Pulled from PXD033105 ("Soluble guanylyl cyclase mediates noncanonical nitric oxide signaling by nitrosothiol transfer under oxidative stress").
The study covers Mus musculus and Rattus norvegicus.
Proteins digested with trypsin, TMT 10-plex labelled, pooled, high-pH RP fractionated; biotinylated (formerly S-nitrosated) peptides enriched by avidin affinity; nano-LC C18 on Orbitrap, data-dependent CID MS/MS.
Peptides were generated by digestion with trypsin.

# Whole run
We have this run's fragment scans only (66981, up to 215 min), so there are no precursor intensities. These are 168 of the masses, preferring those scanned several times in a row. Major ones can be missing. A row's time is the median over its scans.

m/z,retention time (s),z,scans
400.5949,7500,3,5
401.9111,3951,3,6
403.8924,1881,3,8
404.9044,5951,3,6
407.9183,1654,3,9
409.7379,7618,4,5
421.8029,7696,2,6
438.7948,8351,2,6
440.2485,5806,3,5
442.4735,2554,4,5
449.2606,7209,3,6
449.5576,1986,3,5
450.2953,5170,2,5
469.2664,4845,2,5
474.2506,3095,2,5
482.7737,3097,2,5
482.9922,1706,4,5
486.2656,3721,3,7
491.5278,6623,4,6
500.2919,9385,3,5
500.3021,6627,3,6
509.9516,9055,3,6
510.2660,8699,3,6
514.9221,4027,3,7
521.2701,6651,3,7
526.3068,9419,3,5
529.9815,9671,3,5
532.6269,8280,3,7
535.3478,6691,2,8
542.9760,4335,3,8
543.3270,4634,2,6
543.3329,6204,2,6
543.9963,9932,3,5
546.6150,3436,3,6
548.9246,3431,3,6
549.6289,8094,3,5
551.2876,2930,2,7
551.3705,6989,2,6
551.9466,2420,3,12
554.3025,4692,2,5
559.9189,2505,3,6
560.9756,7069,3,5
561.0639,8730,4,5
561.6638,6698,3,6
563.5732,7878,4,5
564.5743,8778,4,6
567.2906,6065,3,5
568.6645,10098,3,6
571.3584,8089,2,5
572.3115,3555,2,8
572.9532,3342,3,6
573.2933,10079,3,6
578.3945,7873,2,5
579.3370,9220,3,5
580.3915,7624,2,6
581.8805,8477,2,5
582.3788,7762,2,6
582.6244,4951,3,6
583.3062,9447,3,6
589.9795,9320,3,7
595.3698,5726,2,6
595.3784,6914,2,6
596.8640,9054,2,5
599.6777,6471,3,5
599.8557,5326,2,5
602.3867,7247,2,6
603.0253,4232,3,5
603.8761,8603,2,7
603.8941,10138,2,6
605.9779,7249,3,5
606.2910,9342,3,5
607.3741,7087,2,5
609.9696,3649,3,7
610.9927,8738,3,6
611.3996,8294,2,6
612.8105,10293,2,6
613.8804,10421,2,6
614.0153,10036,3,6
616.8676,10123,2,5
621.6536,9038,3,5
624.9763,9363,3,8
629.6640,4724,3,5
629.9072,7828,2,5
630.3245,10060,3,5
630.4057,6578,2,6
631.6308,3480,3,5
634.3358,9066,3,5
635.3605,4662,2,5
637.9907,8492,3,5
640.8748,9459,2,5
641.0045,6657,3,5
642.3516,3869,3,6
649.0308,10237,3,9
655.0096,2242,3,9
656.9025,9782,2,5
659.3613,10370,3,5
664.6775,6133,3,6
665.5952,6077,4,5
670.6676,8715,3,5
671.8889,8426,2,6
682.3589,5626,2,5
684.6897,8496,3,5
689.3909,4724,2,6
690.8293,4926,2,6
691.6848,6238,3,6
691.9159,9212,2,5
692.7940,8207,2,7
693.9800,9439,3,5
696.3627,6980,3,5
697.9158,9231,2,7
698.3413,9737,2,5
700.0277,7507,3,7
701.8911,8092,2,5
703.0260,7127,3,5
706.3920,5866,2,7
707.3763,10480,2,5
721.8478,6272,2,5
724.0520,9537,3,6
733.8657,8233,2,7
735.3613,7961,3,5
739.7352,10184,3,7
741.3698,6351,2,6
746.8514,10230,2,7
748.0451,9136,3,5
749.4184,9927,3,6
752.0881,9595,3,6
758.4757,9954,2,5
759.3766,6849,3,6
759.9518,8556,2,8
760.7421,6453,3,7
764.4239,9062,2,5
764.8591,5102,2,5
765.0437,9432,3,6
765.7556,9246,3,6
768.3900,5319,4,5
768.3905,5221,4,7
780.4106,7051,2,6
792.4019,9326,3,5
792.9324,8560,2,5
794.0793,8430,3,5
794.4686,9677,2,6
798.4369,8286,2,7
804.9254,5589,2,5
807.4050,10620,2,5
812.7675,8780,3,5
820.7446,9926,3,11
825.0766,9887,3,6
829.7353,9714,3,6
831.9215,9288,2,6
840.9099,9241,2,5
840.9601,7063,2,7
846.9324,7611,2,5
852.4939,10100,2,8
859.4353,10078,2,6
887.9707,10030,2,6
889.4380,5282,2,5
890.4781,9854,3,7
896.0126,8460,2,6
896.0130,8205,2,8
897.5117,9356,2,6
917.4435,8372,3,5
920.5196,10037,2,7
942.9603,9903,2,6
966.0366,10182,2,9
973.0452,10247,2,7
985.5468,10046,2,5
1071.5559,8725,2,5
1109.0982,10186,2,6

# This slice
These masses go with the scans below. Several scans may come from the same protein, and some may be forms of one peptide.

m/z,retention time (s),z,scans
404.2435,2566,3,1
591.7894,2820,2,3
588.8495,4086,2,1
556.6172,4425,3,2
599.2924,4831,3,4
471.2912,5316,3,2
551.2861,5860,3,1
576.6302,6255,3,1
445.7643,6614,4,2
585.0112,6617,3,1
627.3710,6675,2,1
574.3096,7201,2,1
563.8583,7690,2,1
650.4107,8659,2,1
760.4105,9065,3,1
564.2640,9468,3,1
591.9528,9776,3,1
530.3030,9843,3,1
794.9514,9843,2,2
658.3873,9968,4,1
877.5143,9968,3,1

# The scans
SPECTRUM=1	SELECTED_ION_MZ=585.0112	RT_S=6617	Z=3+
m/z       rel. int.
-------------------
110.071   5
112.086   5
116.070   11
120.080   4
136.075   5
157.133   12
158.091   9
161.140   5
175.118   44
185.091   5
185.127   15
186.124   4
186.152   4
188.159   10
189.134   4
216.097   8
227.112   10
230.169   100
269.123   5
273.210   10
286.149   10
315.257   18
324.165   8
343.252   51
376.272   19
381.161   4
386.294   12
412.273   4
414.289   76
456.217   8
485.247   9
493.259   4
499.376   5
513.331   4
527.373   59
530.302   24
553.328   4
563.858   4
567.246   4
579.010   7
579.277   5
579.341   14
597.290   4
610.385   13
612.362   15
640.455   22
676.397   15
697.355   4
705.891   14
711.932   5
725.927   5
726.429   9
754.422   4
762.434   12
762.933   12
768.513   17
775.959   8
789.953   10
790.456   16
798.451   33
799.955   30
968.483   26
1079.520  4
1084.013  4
Labelled peaks: 175.118 (y1), 530.302 (y4), 493.259 (y8(2+)), 705.891 (y12(2+)), 343.252 (b1), 414.289 (b2), 527.373 (b3), 640.455 (b4), 768.513 (b5), 612.362 (b9(2+)), 676.397 (b10(2+)), 725.927 (b11(2+)), 789.953 (b12(2+)), 158.091 (y1-NH3), 286.149 (y2-NH3), 968.483 (y8-NH3), 315.257 (a1), 386.294 (a2), 499.376 (a3), 579.010 (precursor-H2O(3+)), 579.341 (precursor-NH3(3+)), 157.133 (int AL-CO), 185.091 (int PS), 185.127 (int AL), 456.217 (int PSRD), 112.086 (imm R-NH3), 230.169 (whole tag), 790.456 (b12(2+)+i)
Proposed sequence: (+229.16)-LALIQPSRDQVQR
How sure: 99%
Alternative assignments: n/a

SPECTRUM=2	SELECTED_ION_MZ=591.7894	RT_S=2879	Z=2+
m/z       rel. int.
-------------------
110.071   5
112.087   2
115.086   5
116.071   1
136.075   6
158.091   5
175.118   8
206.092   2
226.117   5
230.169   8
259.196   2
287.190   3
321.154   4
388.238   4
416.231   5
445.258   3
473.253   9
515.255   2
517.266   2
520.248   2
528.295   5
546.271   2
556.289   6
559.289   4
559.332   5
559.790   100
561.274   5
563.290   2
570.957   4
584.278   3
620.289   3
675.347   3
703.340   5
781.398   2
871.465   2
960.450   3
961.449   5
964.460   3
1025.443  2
Labelled peaks: 175.118 (y1), 563.290 (y4), 287.190 (b1), 416.231 (b2), 473.253 (b3), 620.289 (b4), 158.091 (y1-NH3), 321.154 (y2-NH3), 556.289 (b4-CH4SO), 781.398 (b6-CH4SO), 259.196 (a1), 388.238 (a2), 445.258 (a3), 559.790 (precursor-CH4SO(2+)), 112.087 (imm R-NH3), 136.075 (imm Y), 230.169 (whole tag)
Proposed sequence: (+229.16)-GEGM(+15.99)PQYR
How sure: 99%
Alternative assignments: n/a

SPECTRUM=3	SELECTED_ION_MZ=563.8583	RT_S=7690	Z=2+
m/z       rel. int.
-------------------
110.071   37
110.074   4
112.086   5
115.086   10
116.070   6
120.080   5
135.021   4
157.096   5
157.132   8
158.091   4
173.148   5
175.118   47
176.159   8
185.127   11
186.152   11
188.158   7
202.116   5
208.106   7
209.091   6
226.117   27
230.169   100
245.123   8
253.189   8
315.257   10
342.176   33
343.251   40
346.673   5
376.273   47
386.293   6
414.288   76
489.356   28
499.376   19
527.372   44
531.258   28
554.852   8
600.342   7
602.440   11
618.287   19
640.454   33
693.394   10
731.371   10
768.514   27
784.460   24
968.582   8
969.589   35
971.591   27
Compared with scan 1, the neutral mass is about 626.31 Da lighter. Recurring here: scan 1's b1, b2, b3, b4, b5 and y1.
Labelled peaks: 175.118 (y1), 600.342 (y5), 784.460 (y7), 343.251 (b1), 414.288 (b2), 527.372 (b3), 640.454 (b4), 768.514 (b5), 158.091 (y1-NH3), 245.123 (y2-NH3), 342.176 (y3-NH3), 315.257 (a1), 386.293 (a2), 499.376 (a3), 554.852 (precursor-H2O(2+)), 157.132 (int AL-CO), 185.127 (int AL), 226.117 (int QP), 112.086 (imm R-NH3), 230.169 (whole tag)
Proposed sequence: (+229.16)-LALIQPSR
How sure: 98%
Alternative assignments: n/a

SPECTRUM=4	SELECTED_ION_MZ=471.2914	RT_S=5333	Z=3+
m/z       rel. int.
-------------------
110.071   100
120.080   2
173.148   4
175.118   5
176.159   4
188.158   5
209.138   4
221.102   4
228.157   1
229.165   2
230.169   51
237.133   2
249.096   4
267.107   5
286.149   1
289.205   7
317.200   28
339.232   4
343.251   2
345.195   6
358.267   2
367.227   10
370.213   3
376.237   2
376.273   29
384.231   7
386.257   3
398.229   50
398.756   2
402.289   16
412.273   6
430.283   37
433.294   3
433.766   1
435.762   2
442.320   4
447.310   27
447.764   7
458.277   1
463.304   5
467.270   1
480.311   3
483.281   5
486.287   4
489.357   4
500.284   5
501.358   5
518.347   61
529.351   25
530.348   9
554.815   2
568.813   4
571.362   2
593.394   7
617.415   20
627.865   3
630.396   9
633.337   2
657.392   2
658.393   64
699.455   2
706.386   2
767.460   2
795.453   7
Labelled peaks: 376.273 (y1), 447.310 (y2), 518.347 (y3), 617.415 (y4), 317.200 (b1), 430.283 (b2), 529.351 (b3), 658.393 (b4), 795.453 (b5), 398.229 (b5(2+)), 447.764 (b6(2+)), 483.281 (b7(2+)), 412.273 (b2-H2O), 289.205 (a1), 402.289 (a2), 501.358 (a3), 630.396 (a4), 767.460 (a5), 209.138 (int HV-CO), 237.133 (int HV), 249.096 (int EH-H2O), 267.107 (int EH), 110.071 (imm H), 230.169 (whole tag)
Proposed sequence: (+229.16)-SIVEHVAAK(+229.16)
How sure: 99%
Alternative assignments: n/a

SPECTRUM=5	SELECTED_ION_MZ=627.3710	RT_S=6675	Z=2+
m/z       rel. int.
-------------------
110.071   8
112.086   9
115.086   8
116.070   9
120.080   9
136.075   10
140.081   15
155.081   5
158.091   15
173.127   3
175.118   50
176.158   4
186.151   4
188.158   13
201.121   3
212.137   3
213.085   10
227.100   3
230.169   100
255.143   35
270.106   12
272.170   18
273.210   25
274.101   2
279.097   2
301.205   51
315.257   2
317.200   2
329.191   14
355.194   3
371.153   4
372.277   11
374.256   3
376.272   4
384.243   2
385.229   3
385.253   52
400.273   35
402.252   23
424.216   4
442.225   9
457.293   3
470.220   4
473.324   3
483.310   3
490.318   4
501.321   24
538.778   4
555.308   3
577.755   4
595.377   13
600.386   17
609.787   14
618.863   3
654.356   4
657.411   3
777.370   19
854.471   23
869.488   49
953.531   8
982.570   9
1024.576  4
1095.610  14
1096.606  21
Labelled peaks: 175.118 (y1), 272.170 (y2), 385.253 (y3), 654.356 (y6), 953.531 (y9), 301.205 (b1), 402.252 (b2), 501.321 (b3), 600.386 (b4), 657.411 (b5), 869.488 (b7), 982.570 (b8), 158.091 (y1-NH3), 255.143 (y2-NH3), 384.243 (b2-H2O), 483.310 (b3-H2O), 273.210 (a1), 374.256 (a2), 473.324 (a3), 618.863 (precursor-NH3(2+)), 155.081 (int GP), 173.127 (int TV-CO), 201.121 (int TV), 213.085 (int PD), 270.106 (int GPD), 112.086 (imm R-NH3), 230.169 (whole tag)
Proposed sequence: (+229.16)-ATVVGPDIPR
How sure: 99%
Alternative assignments: n/a

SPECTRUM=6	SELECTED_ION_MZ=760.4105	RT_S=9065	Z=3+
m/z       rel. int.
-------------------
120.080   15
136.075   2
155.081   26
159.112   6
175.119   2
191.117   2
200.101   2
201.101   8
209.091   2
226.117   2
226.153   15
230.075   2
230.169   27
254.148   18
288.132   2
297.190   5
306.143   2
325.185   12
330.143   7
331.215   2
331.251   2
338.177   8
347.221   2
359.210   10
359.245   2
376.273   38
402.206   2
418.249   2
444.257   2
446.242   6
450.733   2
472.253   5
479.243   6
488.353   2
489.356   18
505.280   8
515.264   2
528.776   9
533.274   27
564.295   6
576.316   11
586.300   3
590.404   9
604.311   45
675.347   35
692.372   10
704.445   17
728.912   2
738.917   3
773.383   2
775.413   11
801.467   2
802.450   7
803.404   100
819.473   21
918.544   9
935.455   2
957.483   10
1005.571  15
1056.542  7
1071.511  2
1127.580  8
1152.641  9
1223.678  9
Labelled peaks: 376.273 (y1), 489.356 (y2), 590.404 (y3), 704.445 (y4), 819.473 (y5), 918.544 (y6), 1005.571 (y7), 1152.641 (y8), 1223.678 (y9), 738.917 (y12(2+)), 359.210 (b1), 446.242 (b2), 533.274 (b3), 604.311 (b4), 675.347 (b5), 803.404 (b6), 957.483 (b8), 1056.542 (b9), 1127.580 (b10), 359.245 (y1-NH3), 801.467 (y5-H2O), 802.450 (y5-NH3), 515.264 (b3-H2O), 586.300 (b4-H2O), 331.215 (a1), 418.249 (a2), 505.280 (a3), 576.316 (a4), 775.413 (a6), 155.081 (int PG), 200.101 (int AQ), 226.117 (int QP), 230.075 (int DN), 254.148 (int PGV), 288.132 (int AFS-H2O), 306.143 (int AFS), 325.185 (int PGVA), 472.253 (int PGVAF), 120.080 (imm F), 230.169 (whole tag)
Proposed sequence: (+229.16)-ESSAAQPGVAFSVDNTIK(+229.16)
How sure: 99%
Alternative assignments: n/a

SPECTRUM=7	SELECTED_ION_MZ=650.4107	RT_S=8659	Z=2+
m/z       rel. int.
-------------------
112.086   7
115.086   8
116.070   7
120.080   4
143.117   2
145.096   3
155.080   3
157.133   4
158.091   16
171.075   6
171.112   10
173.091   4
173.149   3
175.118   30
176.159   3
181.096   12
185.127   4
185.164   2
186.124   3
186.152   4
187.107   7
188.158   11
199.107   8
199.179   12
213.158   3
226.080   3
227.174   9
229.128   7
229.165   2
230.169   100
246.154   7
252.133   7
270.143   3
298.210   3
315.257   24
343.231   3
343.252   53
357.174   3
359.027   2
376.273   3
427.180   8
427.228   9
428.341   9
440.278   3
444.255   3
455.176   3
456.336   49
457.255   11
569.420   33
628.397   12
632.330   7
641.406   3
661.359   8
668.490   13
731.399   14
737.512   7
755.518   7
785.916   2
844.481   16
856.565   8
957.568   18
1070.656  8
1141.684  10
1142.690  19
Labelled peaks: 175.118 (y1), 246.154 (y2), 444.255 (y4), 632.330 (y6), 731.399 (y7), 844.481 (y8), 957.568 (y9), 343.252 (b1), 456.336 (b2), 569.420 (b3), 668.490 (b4), 755.518 (b5), 856.565 (b6), 158.091 (y1-NH3), 229.128 (y2-NH3), 427.228 (y4-NH3), 737.512 (b5-H2O), 315.257 (a1), 428.341 (a2), 641.406 (precursor-H2O(2+)), 145.096 (int TA-CO), 155.080 (int TA-H2O), 171.112 (int TP-CO), 173.091 (int TA), 181.096 (int TP-H2O), 185.164 (int IV-CO), 187.107 (int VS), 199.107 (int TP), 199.179 (int LI-CO), 213.158 (int IV), 227.174 (int LI), 252.133 (int PTA-H2O), 270.143 (int PTA), 112.086 (imm R-NH3), 230.169 (whole tag)
Proposed sequence: (+229.16)-LLIVSTPTAR
How sure: 99%
Alternative assignments: n/a

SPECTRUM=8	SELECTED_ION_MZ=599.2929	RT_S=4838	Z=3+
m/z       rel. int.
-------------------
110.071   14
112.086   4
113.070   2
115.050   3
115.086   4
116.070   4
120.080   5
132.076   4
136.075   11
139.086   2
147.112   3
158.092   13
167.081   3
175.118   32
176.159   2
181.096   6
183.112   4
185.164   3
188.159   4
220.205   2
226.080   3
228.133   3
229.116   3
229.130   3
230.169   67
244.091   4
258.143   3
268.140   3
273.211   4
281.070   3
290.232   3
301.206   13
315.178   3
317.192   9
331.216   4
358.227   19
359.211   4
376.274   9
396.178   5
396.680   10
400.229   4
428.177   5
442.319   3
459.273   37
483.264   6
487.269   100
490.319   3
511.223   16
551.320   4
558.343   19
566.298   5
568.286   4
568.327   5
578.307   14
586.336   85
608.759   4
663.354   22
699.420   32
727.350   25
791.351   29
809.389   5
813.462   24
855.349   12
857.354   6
Labelled peaks: no assignments
Proposed sequence: none found

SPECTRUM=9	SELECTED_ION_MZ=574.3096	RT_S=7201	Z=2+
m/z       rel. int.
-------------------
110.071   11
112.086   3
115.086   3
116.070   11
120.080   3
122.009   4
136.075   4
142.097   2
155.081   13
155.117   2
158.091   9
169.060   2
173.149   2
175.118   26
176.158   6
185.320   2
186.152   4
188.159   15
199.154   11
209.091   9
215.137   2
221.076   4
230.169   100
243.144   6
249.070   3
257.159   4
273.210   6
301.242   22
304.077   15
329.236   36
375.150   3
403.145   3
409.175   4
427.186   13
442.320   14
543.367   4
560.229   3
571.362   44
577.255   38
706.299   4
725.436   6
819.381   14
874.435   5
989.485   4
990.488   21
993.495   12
Labelled peaks: 175.118 (y1), 577.255 (y5), 706.299 (y6), 819.381 (y7), 329.236 (b1), 442.320 (b2), 571.362 (b3), 725.436 (b5), 874.435 (b6), 158.091 (y1-NH3), 257.159 (y2-NH3), 560.229 (y5-NH3), 301.242 (a1), 543.367 (a3), 155.081 (int PG), 221.076 (int C(+45.99)V-CO), 249.070 (int C(+45.99)V), 304.077 (int PGC(+45.99)), 403.145 (int PGC(+45.99)V), 112.086 (imm R-NH3), 230.169 (whole tag)
Proposed sequence: (+229.16)-VIEPGC(+45.99)VR
How sure: 99%
Alternative assignments: n/a

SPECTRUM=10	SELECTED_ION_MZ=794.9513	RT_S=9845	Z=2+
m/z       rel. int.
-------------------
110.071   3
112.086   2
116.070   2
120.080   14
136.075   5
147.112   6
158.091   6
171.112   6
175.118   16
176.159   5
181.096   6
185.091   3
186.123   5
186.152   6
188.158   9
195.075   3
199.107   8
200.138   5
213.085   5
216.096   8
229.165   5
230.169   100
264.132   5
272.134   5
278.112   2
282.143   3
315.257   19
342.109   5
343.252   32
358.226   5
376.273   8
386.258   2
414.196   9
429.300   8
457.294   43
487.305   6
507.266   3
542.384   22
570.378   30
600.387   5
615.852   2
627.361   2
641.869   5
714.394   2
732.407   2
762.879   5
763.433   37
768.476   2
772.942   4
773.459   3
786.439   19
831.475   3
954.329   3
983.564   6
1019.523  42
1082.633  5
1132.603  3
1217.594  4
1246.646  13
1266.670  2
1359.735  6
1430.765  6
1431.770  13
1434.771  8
Labelled peaks: 175.118 (y1), 507.266 (y4), 1019.523 (y9), 1132.603 (y10), 1246.646 (y11), 343.252 (b1), 457.294 (b2), 570.378 (b3), 768.476 (b5), 983.564 (b7), 1082.633 (b8), 158.091 (y1-NH3), 272.134 (y2-NH3), 315.257 (a1), 429.300 (a2), 542.384 (a3), 786.439 (precursor-NH3(2+)), 171.112 (int PT-CO), 181.096 (int PT-H2O), 199.107 (int PT), 216.096 (int TN), 414.196 (int PTTN), 112.086 (imm R-NH3), 120.080 (imm F), 230.169 (whole tag)
Proposed sequence: (+229.16)-LNIPTTNVFANR
How sure: 99%
Alternative assignments: n/a

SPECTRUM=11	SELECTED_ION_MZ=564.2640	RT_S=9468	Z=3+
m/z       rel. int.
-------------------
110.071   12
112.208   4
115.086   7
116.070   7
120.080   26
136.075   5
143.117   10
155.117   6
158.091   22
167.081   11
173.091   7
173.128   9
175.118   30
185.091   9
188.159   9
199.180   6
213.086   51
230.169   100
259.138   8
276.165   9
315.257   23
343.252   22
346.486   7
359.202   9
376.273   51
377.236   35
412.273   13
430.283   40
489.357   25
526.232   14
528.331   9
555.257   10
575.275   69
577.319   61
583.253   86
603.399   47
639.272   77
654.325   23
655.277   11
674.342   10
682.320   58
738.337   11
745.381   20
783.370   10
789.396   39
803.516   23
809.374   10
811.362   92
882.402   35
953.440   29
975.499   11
Labelled peaks: 175.118 (y1), 276.165 (y2), 639.272 (y5), 738.337 (y6), 809.374 (y7), 377.236 (b1), 526.232 (b2), 583.253 (b3), 682.320 (b4), 811.362 (b5), 882.402 (b6), 953.440 (b7), 158.091 (y1-NH3), 259.138 (y2-NH3), 359.202 (y3-CH4SO), 575.275 (y5-CH4SO), 674.342 (y6-CH4SO), 745.381 (y7-CH4SO), 555.257 (a3), 654.325 (a4), 783.370 (a5), 120.080 (imm F), 230.169 (whole tag)
Proposed sequence: (+229.16)-FC(+45.99)GVEAAVSEM(+15.99)TR
How sure: 99%
Alternative assignments: n/a

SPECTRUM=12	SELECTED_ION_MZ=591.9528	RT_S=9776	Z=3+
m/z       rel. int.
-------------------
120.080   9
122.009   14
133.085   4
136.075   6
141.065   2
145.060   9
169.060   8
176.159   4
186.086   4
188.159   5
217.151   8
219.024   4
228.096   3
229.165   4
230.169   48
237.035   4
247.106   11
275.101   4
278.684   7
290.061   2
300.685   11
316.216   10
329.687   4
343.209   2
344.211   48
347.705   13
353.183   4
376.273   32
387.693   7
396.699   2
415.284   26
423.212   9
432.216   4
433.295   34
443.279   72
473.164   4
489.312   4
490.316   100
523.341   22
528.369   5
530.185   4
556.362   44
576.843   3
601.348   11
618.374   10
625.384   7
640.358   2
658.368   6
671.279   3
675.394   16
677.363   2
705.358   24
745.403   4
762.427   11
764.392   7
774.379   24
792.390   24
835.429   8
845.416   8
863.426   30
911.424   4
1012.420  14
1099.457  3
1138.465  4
Labelled peaks: 376.273 (y1), 433.295 (y2), 217.151 (y2(2+)), 490.316 (y3), 618.374 (y4), 675.394 (y5), 762.427 (y6), 911.424 (y7), 344.211 (b1), 443.279 (b2), 556.362 (b3), 705.358 (b4), 792.390 (b5), 863.426 (b6), 1012.420 (b7), 1099.457 (b8), 601.348 (y4-NH3), 658.368 (y5-NH3), 329.687 (y5-NH3(2+)), 745.403 (y6-NH3), 774.379 (b5-H2O), 845.416 (b6-H2O), 1138.465 (b9-H2O), 316.216 (a1), 415.284 (a2), 528.369 (a3), 677.363 (a4), 764.392 (a5), 835.429 (a6), 145.060 (int SG), 186.086 (int GQ), 219.024 (int C(+45.99)S-H2O), 237.035 (int C(+45.99)S), 230.169 (whole tag)
Proposed sequence: (+229.16)-NVLC(+45.99)SAC(+45.99)SGQGGK(+229.16)
How sure: 99%
Alternative assignments: n/a

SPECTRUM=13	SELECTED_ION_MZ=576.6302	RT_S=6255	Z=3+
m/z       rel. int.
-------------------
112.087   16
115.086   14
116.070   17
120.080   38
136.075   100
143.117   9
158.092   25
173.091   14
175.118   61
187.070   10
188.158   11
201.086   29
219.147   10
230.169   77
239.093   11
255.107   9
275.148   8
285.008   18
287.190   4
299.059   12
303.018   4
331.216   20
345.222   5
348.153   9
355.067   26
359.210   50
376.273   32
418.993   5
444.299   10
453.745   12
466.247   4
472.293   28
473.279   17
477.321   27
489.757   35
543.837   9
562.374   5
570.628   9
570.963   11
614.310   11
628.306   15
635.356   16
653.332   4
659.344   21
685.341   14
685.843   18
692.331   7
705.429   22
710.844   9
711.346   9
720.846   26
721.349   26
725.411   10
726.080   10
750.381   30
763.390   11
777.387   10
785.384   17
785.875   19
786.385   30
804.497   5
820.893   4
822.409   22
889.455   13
Labelled peaks: 175.118 (y1), 345.222 (y3), 473.279 (y4), 659.344 (y6), 822.409 (y7), 489.757 (y8(2+)), 685.341 (y11(2+)), 359.210 (b1), 472.293 (b2), 635.356 (b3), 750.381 (b4), 453.745 (b5(2+)), 628.306 (b8(2+)), 692.331 (b9(2+)), 720.846 (b10(2+)), 777.387 (b11(2+)), 158.092 (y1-NH3), 889.455 (b5-NH3), 331.216 (a1), 444.299 (a2), 570.628 (precursor-H2O(3+)), 187.070 (int GE), 112.087 (imm R-NH3), 136.075 (imm Y), 230.169 (whole tag), 570.963 (precursor-H2O(3+)+i), 685.843 (y11(2+)+i), 721.349 (b10(2+)+i)
Proposed sequence: (+229.16)-ELYDRYGEQGLR
How sure: 99%
Alternative assignments: n/a

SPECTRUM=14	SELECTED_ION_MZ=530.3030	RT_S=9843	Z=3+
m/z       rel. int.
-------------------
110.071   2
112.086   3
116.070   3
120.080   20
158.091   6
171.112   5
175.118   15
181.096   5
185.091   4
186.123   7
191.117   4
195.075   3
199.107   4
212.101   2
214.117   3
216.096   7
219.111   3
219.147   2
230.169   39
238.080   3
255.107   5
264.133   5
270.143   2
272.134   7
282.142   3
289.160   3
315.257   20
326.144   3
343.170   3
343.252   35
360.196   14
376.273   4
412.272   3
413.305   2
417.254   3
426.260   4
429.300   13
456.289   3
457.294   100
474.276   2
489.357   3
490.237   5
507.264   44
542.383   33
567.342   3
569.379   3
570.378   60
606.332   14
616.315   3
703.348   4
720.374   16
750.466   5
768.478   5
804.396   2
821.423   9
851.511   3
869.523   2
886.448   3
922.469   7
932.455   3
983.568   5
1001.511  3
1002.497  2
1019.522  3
The same neutral mass as scan 10, in a different charge state and at about the same time. Recurring here: scan 10's b1, b2, b3, b5, b7, y1, y4 and y9.
Labelled peaks: 175.118 (y1), 289.160 (y2), 360.196 (y3), 507.264 (y4), 606.332 (y5), 720.374 (y6), 821.423 (y7), 922.469 (y8), 1019.522 (y9), 343.252 (b1), 457.294 (b2), 570.378 (b3), 768.478 (b5), 869.523 (b6), 983.568 (b7), 158.091 (y1-NH3), 272.134 (y2-NH3), 343.170 (y3-NH3), 490.237 (y4-NH3), 703.348 (y6-NH3), 804.396 (y7-NH3), 1001.511 (y9-H2O), 1002.497 (y9-NH3), 750.466 (b5-H2O), 851.511 (b6-H2O), 315.257 (a1), 429.300 (a2), 542.383 (a3), 171.112 (int PT-CO), 181.096 (int PT-H2O), 186.123 (int NV-CO), 191.117 (int FA-CO), 199.107 (int PT), 214.117 (int NV), 216.096 (int TN), 219.111 (int FA), 112.086 (imm R-NH3), 120.080 (imm F), 230.169 (whole tag)
Proposed sequence: (+229.16)-LNIPTTNVFANR
How sure: 99%
Alternative assignments: n/a

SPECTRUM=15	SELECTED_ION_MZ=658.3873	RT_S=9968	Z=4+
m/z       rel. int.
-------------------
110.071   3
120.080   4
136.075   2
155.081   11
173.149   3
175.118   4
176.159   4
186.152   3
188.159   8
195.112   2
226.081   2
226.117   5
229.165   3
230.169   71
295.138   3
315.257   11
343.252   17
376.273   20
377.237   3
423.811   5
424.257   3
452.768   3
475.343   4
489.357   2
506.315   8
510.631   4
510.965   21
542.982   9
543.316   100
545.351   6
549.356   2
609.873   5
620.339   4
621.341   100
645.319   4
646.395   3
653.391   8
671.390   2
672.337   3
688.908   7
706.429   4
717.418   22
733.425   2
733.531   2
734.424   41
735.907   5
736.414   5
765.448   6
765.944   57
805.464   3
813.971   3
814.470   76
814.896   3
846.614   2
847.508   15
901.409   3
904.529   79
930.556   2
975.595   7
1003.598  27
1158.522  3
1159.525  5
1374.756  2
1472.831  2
Labelled peaks: 376.273 (y1), 733.531 (y2), 846.614 (y3), 423.811 (y3(2+)), 545.351 (y5(2+)), 609.873 (y6(2+)), 653.391 (y7(2+)), 688.908 (y8(2+)), 717.418 (y9(2+)), 765.944 (y10(2+)), 510.965 (y10(3+)), 814.470 (y11(2+)), 543.316 (y11(3+)), 343.252 (b1), 506.315 (b2), 621.341 (b3), 734.424 (b4), 847.508 (b5), 904.529 (b6), 1003.598 (b7), 805.464 (y11-H2O(2+)), 315.257 (a1), 706.429 (a4), 975.595 (a7), 155.081 (int PG), 195.112 (int PP), 226.117 (int PGA), 136.075 (imm Y), 230.169 (whole tag)
Proposed sequence: (+229.16)-LYDILGVPPGASENELK(+229.16)K(+229.16)
How sure: 99%
Alternative assignments: n/a

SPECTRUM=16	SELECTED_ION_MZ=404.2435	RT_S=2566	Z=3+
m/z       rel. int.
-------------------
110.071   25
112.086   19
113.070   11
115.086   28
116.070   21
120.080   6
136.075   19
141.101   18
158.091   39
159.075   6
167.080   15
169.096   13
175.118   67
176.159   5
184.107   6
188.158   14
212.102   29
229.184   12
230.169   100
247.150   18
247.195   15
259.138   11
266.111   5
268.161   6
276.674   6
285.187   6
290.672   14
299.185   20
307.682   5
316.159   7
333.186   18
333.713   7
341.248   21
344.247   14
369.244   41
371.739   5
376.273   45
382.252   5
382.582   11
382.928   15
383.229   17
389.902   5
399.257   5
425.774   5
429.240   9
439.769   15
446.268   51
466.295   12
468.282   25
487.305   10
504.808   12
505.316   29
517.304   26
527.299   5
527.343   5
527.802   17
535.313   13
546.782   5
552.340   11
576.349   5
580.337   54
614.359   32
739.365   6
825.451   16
Labelled peaks: 175.118 (y1), 333.186 (y3), 446.268 (y4), 517.304 (y5), 614.359 (y6), 307.682 (y6(2+)), 825.451 (y8), 299.185 (b3(2+)), 383.229 (b5(2+)), 439.769 (b6(2+)), 468.282 (b7(2+)), 158.091 (y1-NH3), 259.138 (y2-NH3), 316.159 (y3-NH3), 429.240 (y4-NH3), 466.295 (b2-NH3), 580.337 (b3-NH3), 290.672 (b3-NH3(2+)), 112.086 (imm R-NH3), 230.169 (whole tag)
Proposed sequence: (+229.16)-RPNPALGTR
How sure: 99%
Alternative assignments: n/a

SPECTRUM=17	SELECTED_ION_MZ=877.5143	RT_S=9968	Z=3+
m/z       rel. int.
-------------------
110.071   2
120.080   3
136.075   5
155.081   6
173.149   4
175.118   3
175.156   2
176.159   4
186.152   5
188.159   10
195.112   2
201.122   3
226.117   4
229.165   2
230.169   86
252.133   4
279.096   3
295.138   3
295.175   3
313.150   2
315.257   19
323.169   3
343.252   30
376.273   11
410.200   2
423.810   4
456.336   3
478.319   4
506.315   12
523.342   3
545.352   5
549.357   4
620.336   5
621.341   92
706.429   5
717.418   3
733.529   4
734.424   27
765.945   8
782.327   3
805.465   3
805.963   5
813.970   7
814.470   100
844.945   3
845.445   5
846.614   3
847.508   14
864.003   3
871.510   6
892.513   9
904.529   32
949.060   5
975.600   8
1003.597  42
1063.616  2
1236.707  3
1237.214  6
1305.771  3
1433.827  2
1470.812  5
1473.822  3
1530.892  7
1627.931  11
Same neutral mass as scan 15, at another charge and at about the same time. Recurring here: scan 15's y1, y2, y3, y3(2+), y5(2+), y9(2+), y10(2+) and y11(2+).
Labelled peaks: 376.273 (y1), 733.529 (y2), 846.614 (y3), 423.810 (y3(2+)), 545.352 (y5(2+)), 1305.771 (y7), 1433.827 (y9), 717.418 (y9(2+)), 1530.892 (y10), 765.945 (y10(2+)), 1627.931 (y11), 814.470 (y11(2+)), 864.003 (y12(2+)), 892.513 (y13(2+)), 949.060 (y14(2+)), 343.252 (b1), 506.315 (b2), 621.341 (b3), 734.424 (b4), 847.508 (b5), 904.529 (b6), 1003.597 (b7), 805.465 (y11-H2O(2+)), 805.963 (y11-NH3(2+)), 1236.707 (b10-H2O), 315.257 (a1), 478.319 (a2), 706.429 (a4), 975.600 (a7), 871.510 (precursor-H2O(3+)), 155.081 (int PG), 195.112 (int PP), 226.117 (int PGA), 252.133 (int PPG), 279.096 (int YD), 313.150 (int PGAS), 323.169 (int PPGA), 410.200 (int PPGAS), 136.075 (imm Y), 230.169 (whole tag)
Proposed sequence: (+229.16)-LYDILGVPPGASENELK(+229.16)K(+229.16)
How sure: 99%
Alternative assignments: n/a

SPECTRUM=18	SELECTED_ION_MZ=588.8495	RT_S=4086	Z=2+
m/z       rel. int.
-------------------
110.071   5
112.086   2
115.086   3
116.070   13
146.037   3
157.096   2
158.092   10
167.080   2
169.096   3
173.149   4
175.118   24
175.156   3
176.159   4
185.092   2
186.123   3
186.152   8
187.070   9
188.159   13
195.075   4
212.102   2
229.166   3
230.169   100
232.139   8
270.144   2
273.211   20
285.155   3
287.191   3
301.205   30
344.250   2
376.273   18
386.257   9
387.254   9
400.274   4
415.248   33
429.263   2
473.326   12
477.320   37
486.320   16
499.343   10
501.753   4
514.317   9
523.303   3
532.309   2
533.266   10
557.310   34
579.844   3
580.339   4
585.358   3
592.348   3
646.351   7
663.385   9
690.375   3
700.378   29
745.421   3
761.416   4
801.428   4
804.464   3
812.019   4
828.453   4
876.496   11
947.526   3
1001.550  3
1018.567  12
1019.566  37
Labelled peaks: 376.273 (y1), 477.320 (y2), 592.348 (y3), 663.385 (y4), 876.496 (y6), 301.205 (b1), 415.248 (b2), 514.317 (b3), 585.358 (b4), 700.378 (b5), 801.428 (b6), 646.351 (y4-NH3), 745.421 (y5-NH3), 273.211 (a1), 387.254 (a2), 486.320 (a3), 579.844 (precursor-H2O(2+)), 580.339 (precursor-NH3(2+)), 285.155 (int NVA), 230.169 (whole tag)
Proposed sequence: (+229.16)-ANVADTK(+229.16)
How sure: 99%
Alternative assignments: n/a

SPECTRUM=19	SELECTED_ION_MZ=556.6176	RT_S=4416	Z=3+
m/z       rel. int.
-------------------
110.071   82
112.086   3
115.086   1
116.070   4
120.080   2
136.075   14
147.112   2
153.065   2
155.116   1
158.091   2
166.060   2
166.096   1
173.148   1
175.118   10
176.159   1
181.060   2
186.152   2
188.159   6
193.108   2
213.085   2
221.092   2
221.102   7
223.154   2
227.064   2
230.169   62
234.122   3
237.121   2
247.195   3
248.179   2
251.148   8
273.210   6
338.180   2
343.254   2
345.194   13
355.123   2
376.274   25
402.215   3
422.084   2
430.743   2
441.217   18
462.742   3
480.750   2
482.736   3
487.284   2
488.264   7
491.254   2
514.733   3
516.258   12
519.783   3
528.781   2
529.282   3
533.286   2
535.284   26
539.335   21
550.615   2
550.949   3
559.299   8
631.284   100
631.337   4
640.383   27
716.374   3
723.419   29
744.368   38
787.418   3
Labelled peaks: 376.274 (y1), 539.335 (y2), 640.383 (y3), 787.418 (y4), 462.742 (y5(2+)), 345.194 (b1), 402.215 (b2), 516.258 (b3), 631.284 (b4), 744.368 (b5), 441.217 (b6(2+)), 514.733 (b7(2+)), 723.419 (y4-CH4SO), 430.743 (y5-CH4SO(2+)), 488.264 (a3), 716.374 (a5), 535.284 (precursor-CH4SO(3+)), 550.615 (precursor-H2O(3+)), 223.154 (int LH-CO), 251.148 (int LH), 110.071 (imm H), 136.075 (imm Y), 230.169 (whole tag), 550.949 (precursor-H2O(3+)+i)
Proposed sequence: (+229.16)-DGNDLHM(+15.99)TYK(+229.16)
How sure: 99%
Alternative assignments: n/a

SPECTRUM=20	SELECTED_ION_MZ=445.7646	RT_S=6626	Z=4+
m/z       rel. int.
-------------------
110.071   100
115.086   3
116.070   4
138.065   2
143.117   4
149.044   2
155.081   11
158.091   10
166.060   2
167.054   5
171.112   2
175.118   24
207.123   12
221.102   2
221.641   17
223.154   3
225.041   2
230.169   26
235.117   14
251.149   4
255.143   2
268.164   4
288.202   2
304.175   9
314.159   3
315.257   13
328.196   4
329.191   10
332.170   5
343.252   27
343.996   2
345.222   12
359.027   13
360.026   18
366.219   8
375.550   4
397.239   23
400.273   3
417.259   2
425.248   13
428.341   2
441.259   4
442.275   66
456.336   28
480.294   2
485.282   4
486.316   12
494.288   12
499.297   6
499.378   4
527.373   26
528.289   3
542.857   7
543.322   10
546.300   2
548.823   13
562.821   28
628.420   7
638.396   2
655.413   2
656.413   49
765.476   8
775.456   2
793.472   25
Labelled peaks: 175.118 (y1), 288.202 (y2), 345.222 (y3), 442.275 (y4), 221.641 (y4(2+)), 543.322 (y5), 343.252 (b1), 456.336 (b2), 527.373 (b3), 656.413 (b4), 793.472 (b5), 397.239 (b5(2+)), 494.288 (b7(2+)), 562.821 (b8(2+)), 375.550 (b8(3+)), 158.091 (y1-NH3), 328.196 (y3-NH3), 425.248 (y4-NH3), 775.456 (b5-H2O), 485.282 (b7-H2O(2+)), 315.257 (a1), 428.341 (a2), 499.378 (a3), 628.420 (a4), 765.476 (a5), 441.259 (precursor-H2O(4+)), 143.117 (int GI-CO), 155.081 (int PG), 171.112 (int GI), 207.123 (int HP-CO), 223.154 (int HL-CO), 235.117 (int HP), 251.149 (int HL), 268.164 (int PGI), 332.170 (int HPP), 546.300 (int PPHLT), 110.071 (imm H), 230.169 (whole tag)
Proposed sequence: (+229.16)-LLAEHPPHLTPGIR
How sure: 99%
Alternative assignments: n/a

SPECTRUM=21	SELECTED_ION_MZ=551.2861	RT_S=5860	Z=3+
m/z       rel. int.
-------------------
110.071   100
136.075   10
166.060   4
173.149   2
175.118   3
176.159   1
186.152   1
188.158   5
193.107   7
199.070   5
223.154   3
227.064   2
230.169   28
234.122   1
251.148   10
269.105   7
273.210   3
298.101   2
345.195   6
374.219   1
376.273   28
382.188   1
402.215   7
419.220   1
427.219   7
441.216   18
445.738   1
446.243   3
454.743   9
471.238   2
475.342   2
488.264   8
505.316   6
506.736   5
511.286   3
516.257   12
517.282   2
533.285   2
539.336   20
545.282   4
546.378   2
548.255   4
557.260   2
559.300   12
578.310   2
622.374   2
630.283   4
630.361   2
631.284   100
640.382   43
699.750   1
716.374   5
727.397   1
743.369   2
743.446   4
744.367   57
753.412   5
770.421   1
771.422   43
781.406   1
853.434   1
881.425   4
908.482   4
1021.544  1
Relative to scan 19, this peptide measures about 15.99 Da lighter. Shared peaks include scan 19's b2, b3, b4, b5, b6(2+), y1, y2 and y3. Moved by the same mass, divided by the ion's charge: scan 19's b7(2+) to 506.736, y4 to 771.422, y5(2+) to 454.743.
Labelled peaks: 376.273 (y1), 539.336 (y2), 640.382 (y3), 771.422 (y4), 908.482 (y5), 454.743 (y5(2+)), 511.286 (y6(2+)), 345.195 (b1), 402.215 (b2), 516.257 (b3), 631.284 (b4), 744.367 (b5), 881.425 (b6), 441.216 (b6(2+)), 506.736 (b7(2+)), 557.260 (b8(2+)), 622.374 (y3-H2O), 753.412 (y4-H2O), 445.738 (y5-H2O(2+)), 548.255 (b8-H2O(2+)), 630.283 (b9-NH3(2+)), 374.219 (a2), 488.264 (a3), 716.374 (a5), 853.434 (a6), 545.282 (precursor-H2O(3+)), 223.154 (int LH-CO), 251.148 (int LH), 269.105 (int HM), 382.188 (int LHM), 110.071 (imm H), 136.075 (imm Y), 230.169 (whole tag)
Proposed sequence: (+229.16)-DGNDLHMTYK(+229.16)
How sure: 99%
Alternative assignments: n/a

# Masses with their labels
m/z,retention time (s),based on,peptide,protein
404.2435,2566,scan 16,(+229.16)-RPNPALGTR,Shoc2
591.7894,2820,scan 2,(+229.16)-GEGM(+15.99)PQYR,Dnaja2
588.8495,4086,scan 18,(+229.16)-ANVADTK(+229.16),Dnaja2
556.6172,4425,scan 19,(+229.16)-DGNDLHM(+15.99)TYK(+229.16),Dnaja2
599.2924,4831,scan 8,not assigned,-
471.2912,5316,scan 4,(+229.16)-SIVEHVAAK(+229.16),Psph
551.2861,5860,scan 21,(+229.16)-DGNDLHMTYK(+229.16),Dnaja2
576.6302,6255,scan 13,(+229.16)-ELYDRYGEQGLR,Dnaja2
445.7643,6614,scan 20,(+229.16)-LLAEHPPHLTPGIR,Psph
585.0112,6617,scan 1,(+229.16)-LALIQPSRDQVQR,Psph
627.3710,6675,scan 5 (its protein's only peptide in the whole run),(+229.16)-ATVVGPDIPR,Pdcd11 (rests on one peptide)
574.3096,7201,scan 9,(+229.16)-VIEPGC(+45.99)VR,Dnaja2
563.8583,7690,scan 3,(+229.16)-LALIQPSR,Psph
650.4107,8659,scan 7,(+229.16)-LLIVSTPTAR,Srpx
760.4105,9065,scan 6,(+229.16)-ESSAAQPGVAFSVDNTIK(+229.16),Shoc2
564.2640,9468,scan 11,(+229.16)-FC(+45.99)GVEAAVSEM(+15.99)TR,Psph
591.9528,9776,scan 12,(+229.16)-NVLC(+45.99)SAC(+45.99)SGQGGK(+229.16),Dnaja2
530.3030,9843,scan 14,(+229.16)-LNIPTTNVFANR,Psph
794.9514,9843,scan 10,(+229.16)-LNIPTTNVFANR,Psph
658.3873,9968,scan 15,(+229.16)-LYDILGVPPGASENELK(+229.16)K(+229.16),Dnaja2
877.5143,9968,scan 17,(+229.16)-LYDILGVPPGASENELK(+229.16)K(+229.16),Dnaja2

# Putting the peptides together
- Scans 1, 3, 4, 10, 11, 14 and 20: 6 peptides of Phosphoserine phosphatase (Psph, Q5M819, Rattus norvegicus). These scans cover residues 37-49, 66-92 and 114-134 of its 225 residues.
- Scans 2, 9, 12, 13, 15, 17, 18, 19 and 21: 7 peptides of DnaJ homolog subfamily A member 2 (Dnaja2, O35824, Rattus norvegicus). These scans cover residues 2-26, 64-75, 140-152, 263-272, 303-310 and 314-321 of its 412 residues.
- Scans 6 and 16: 2 peptides of Leucine-rich repeat protein SHOC-2 (Shoc2, Q6AYI5, Rattus norvegicus). These scans cover residues 56-82 of its 582 residues.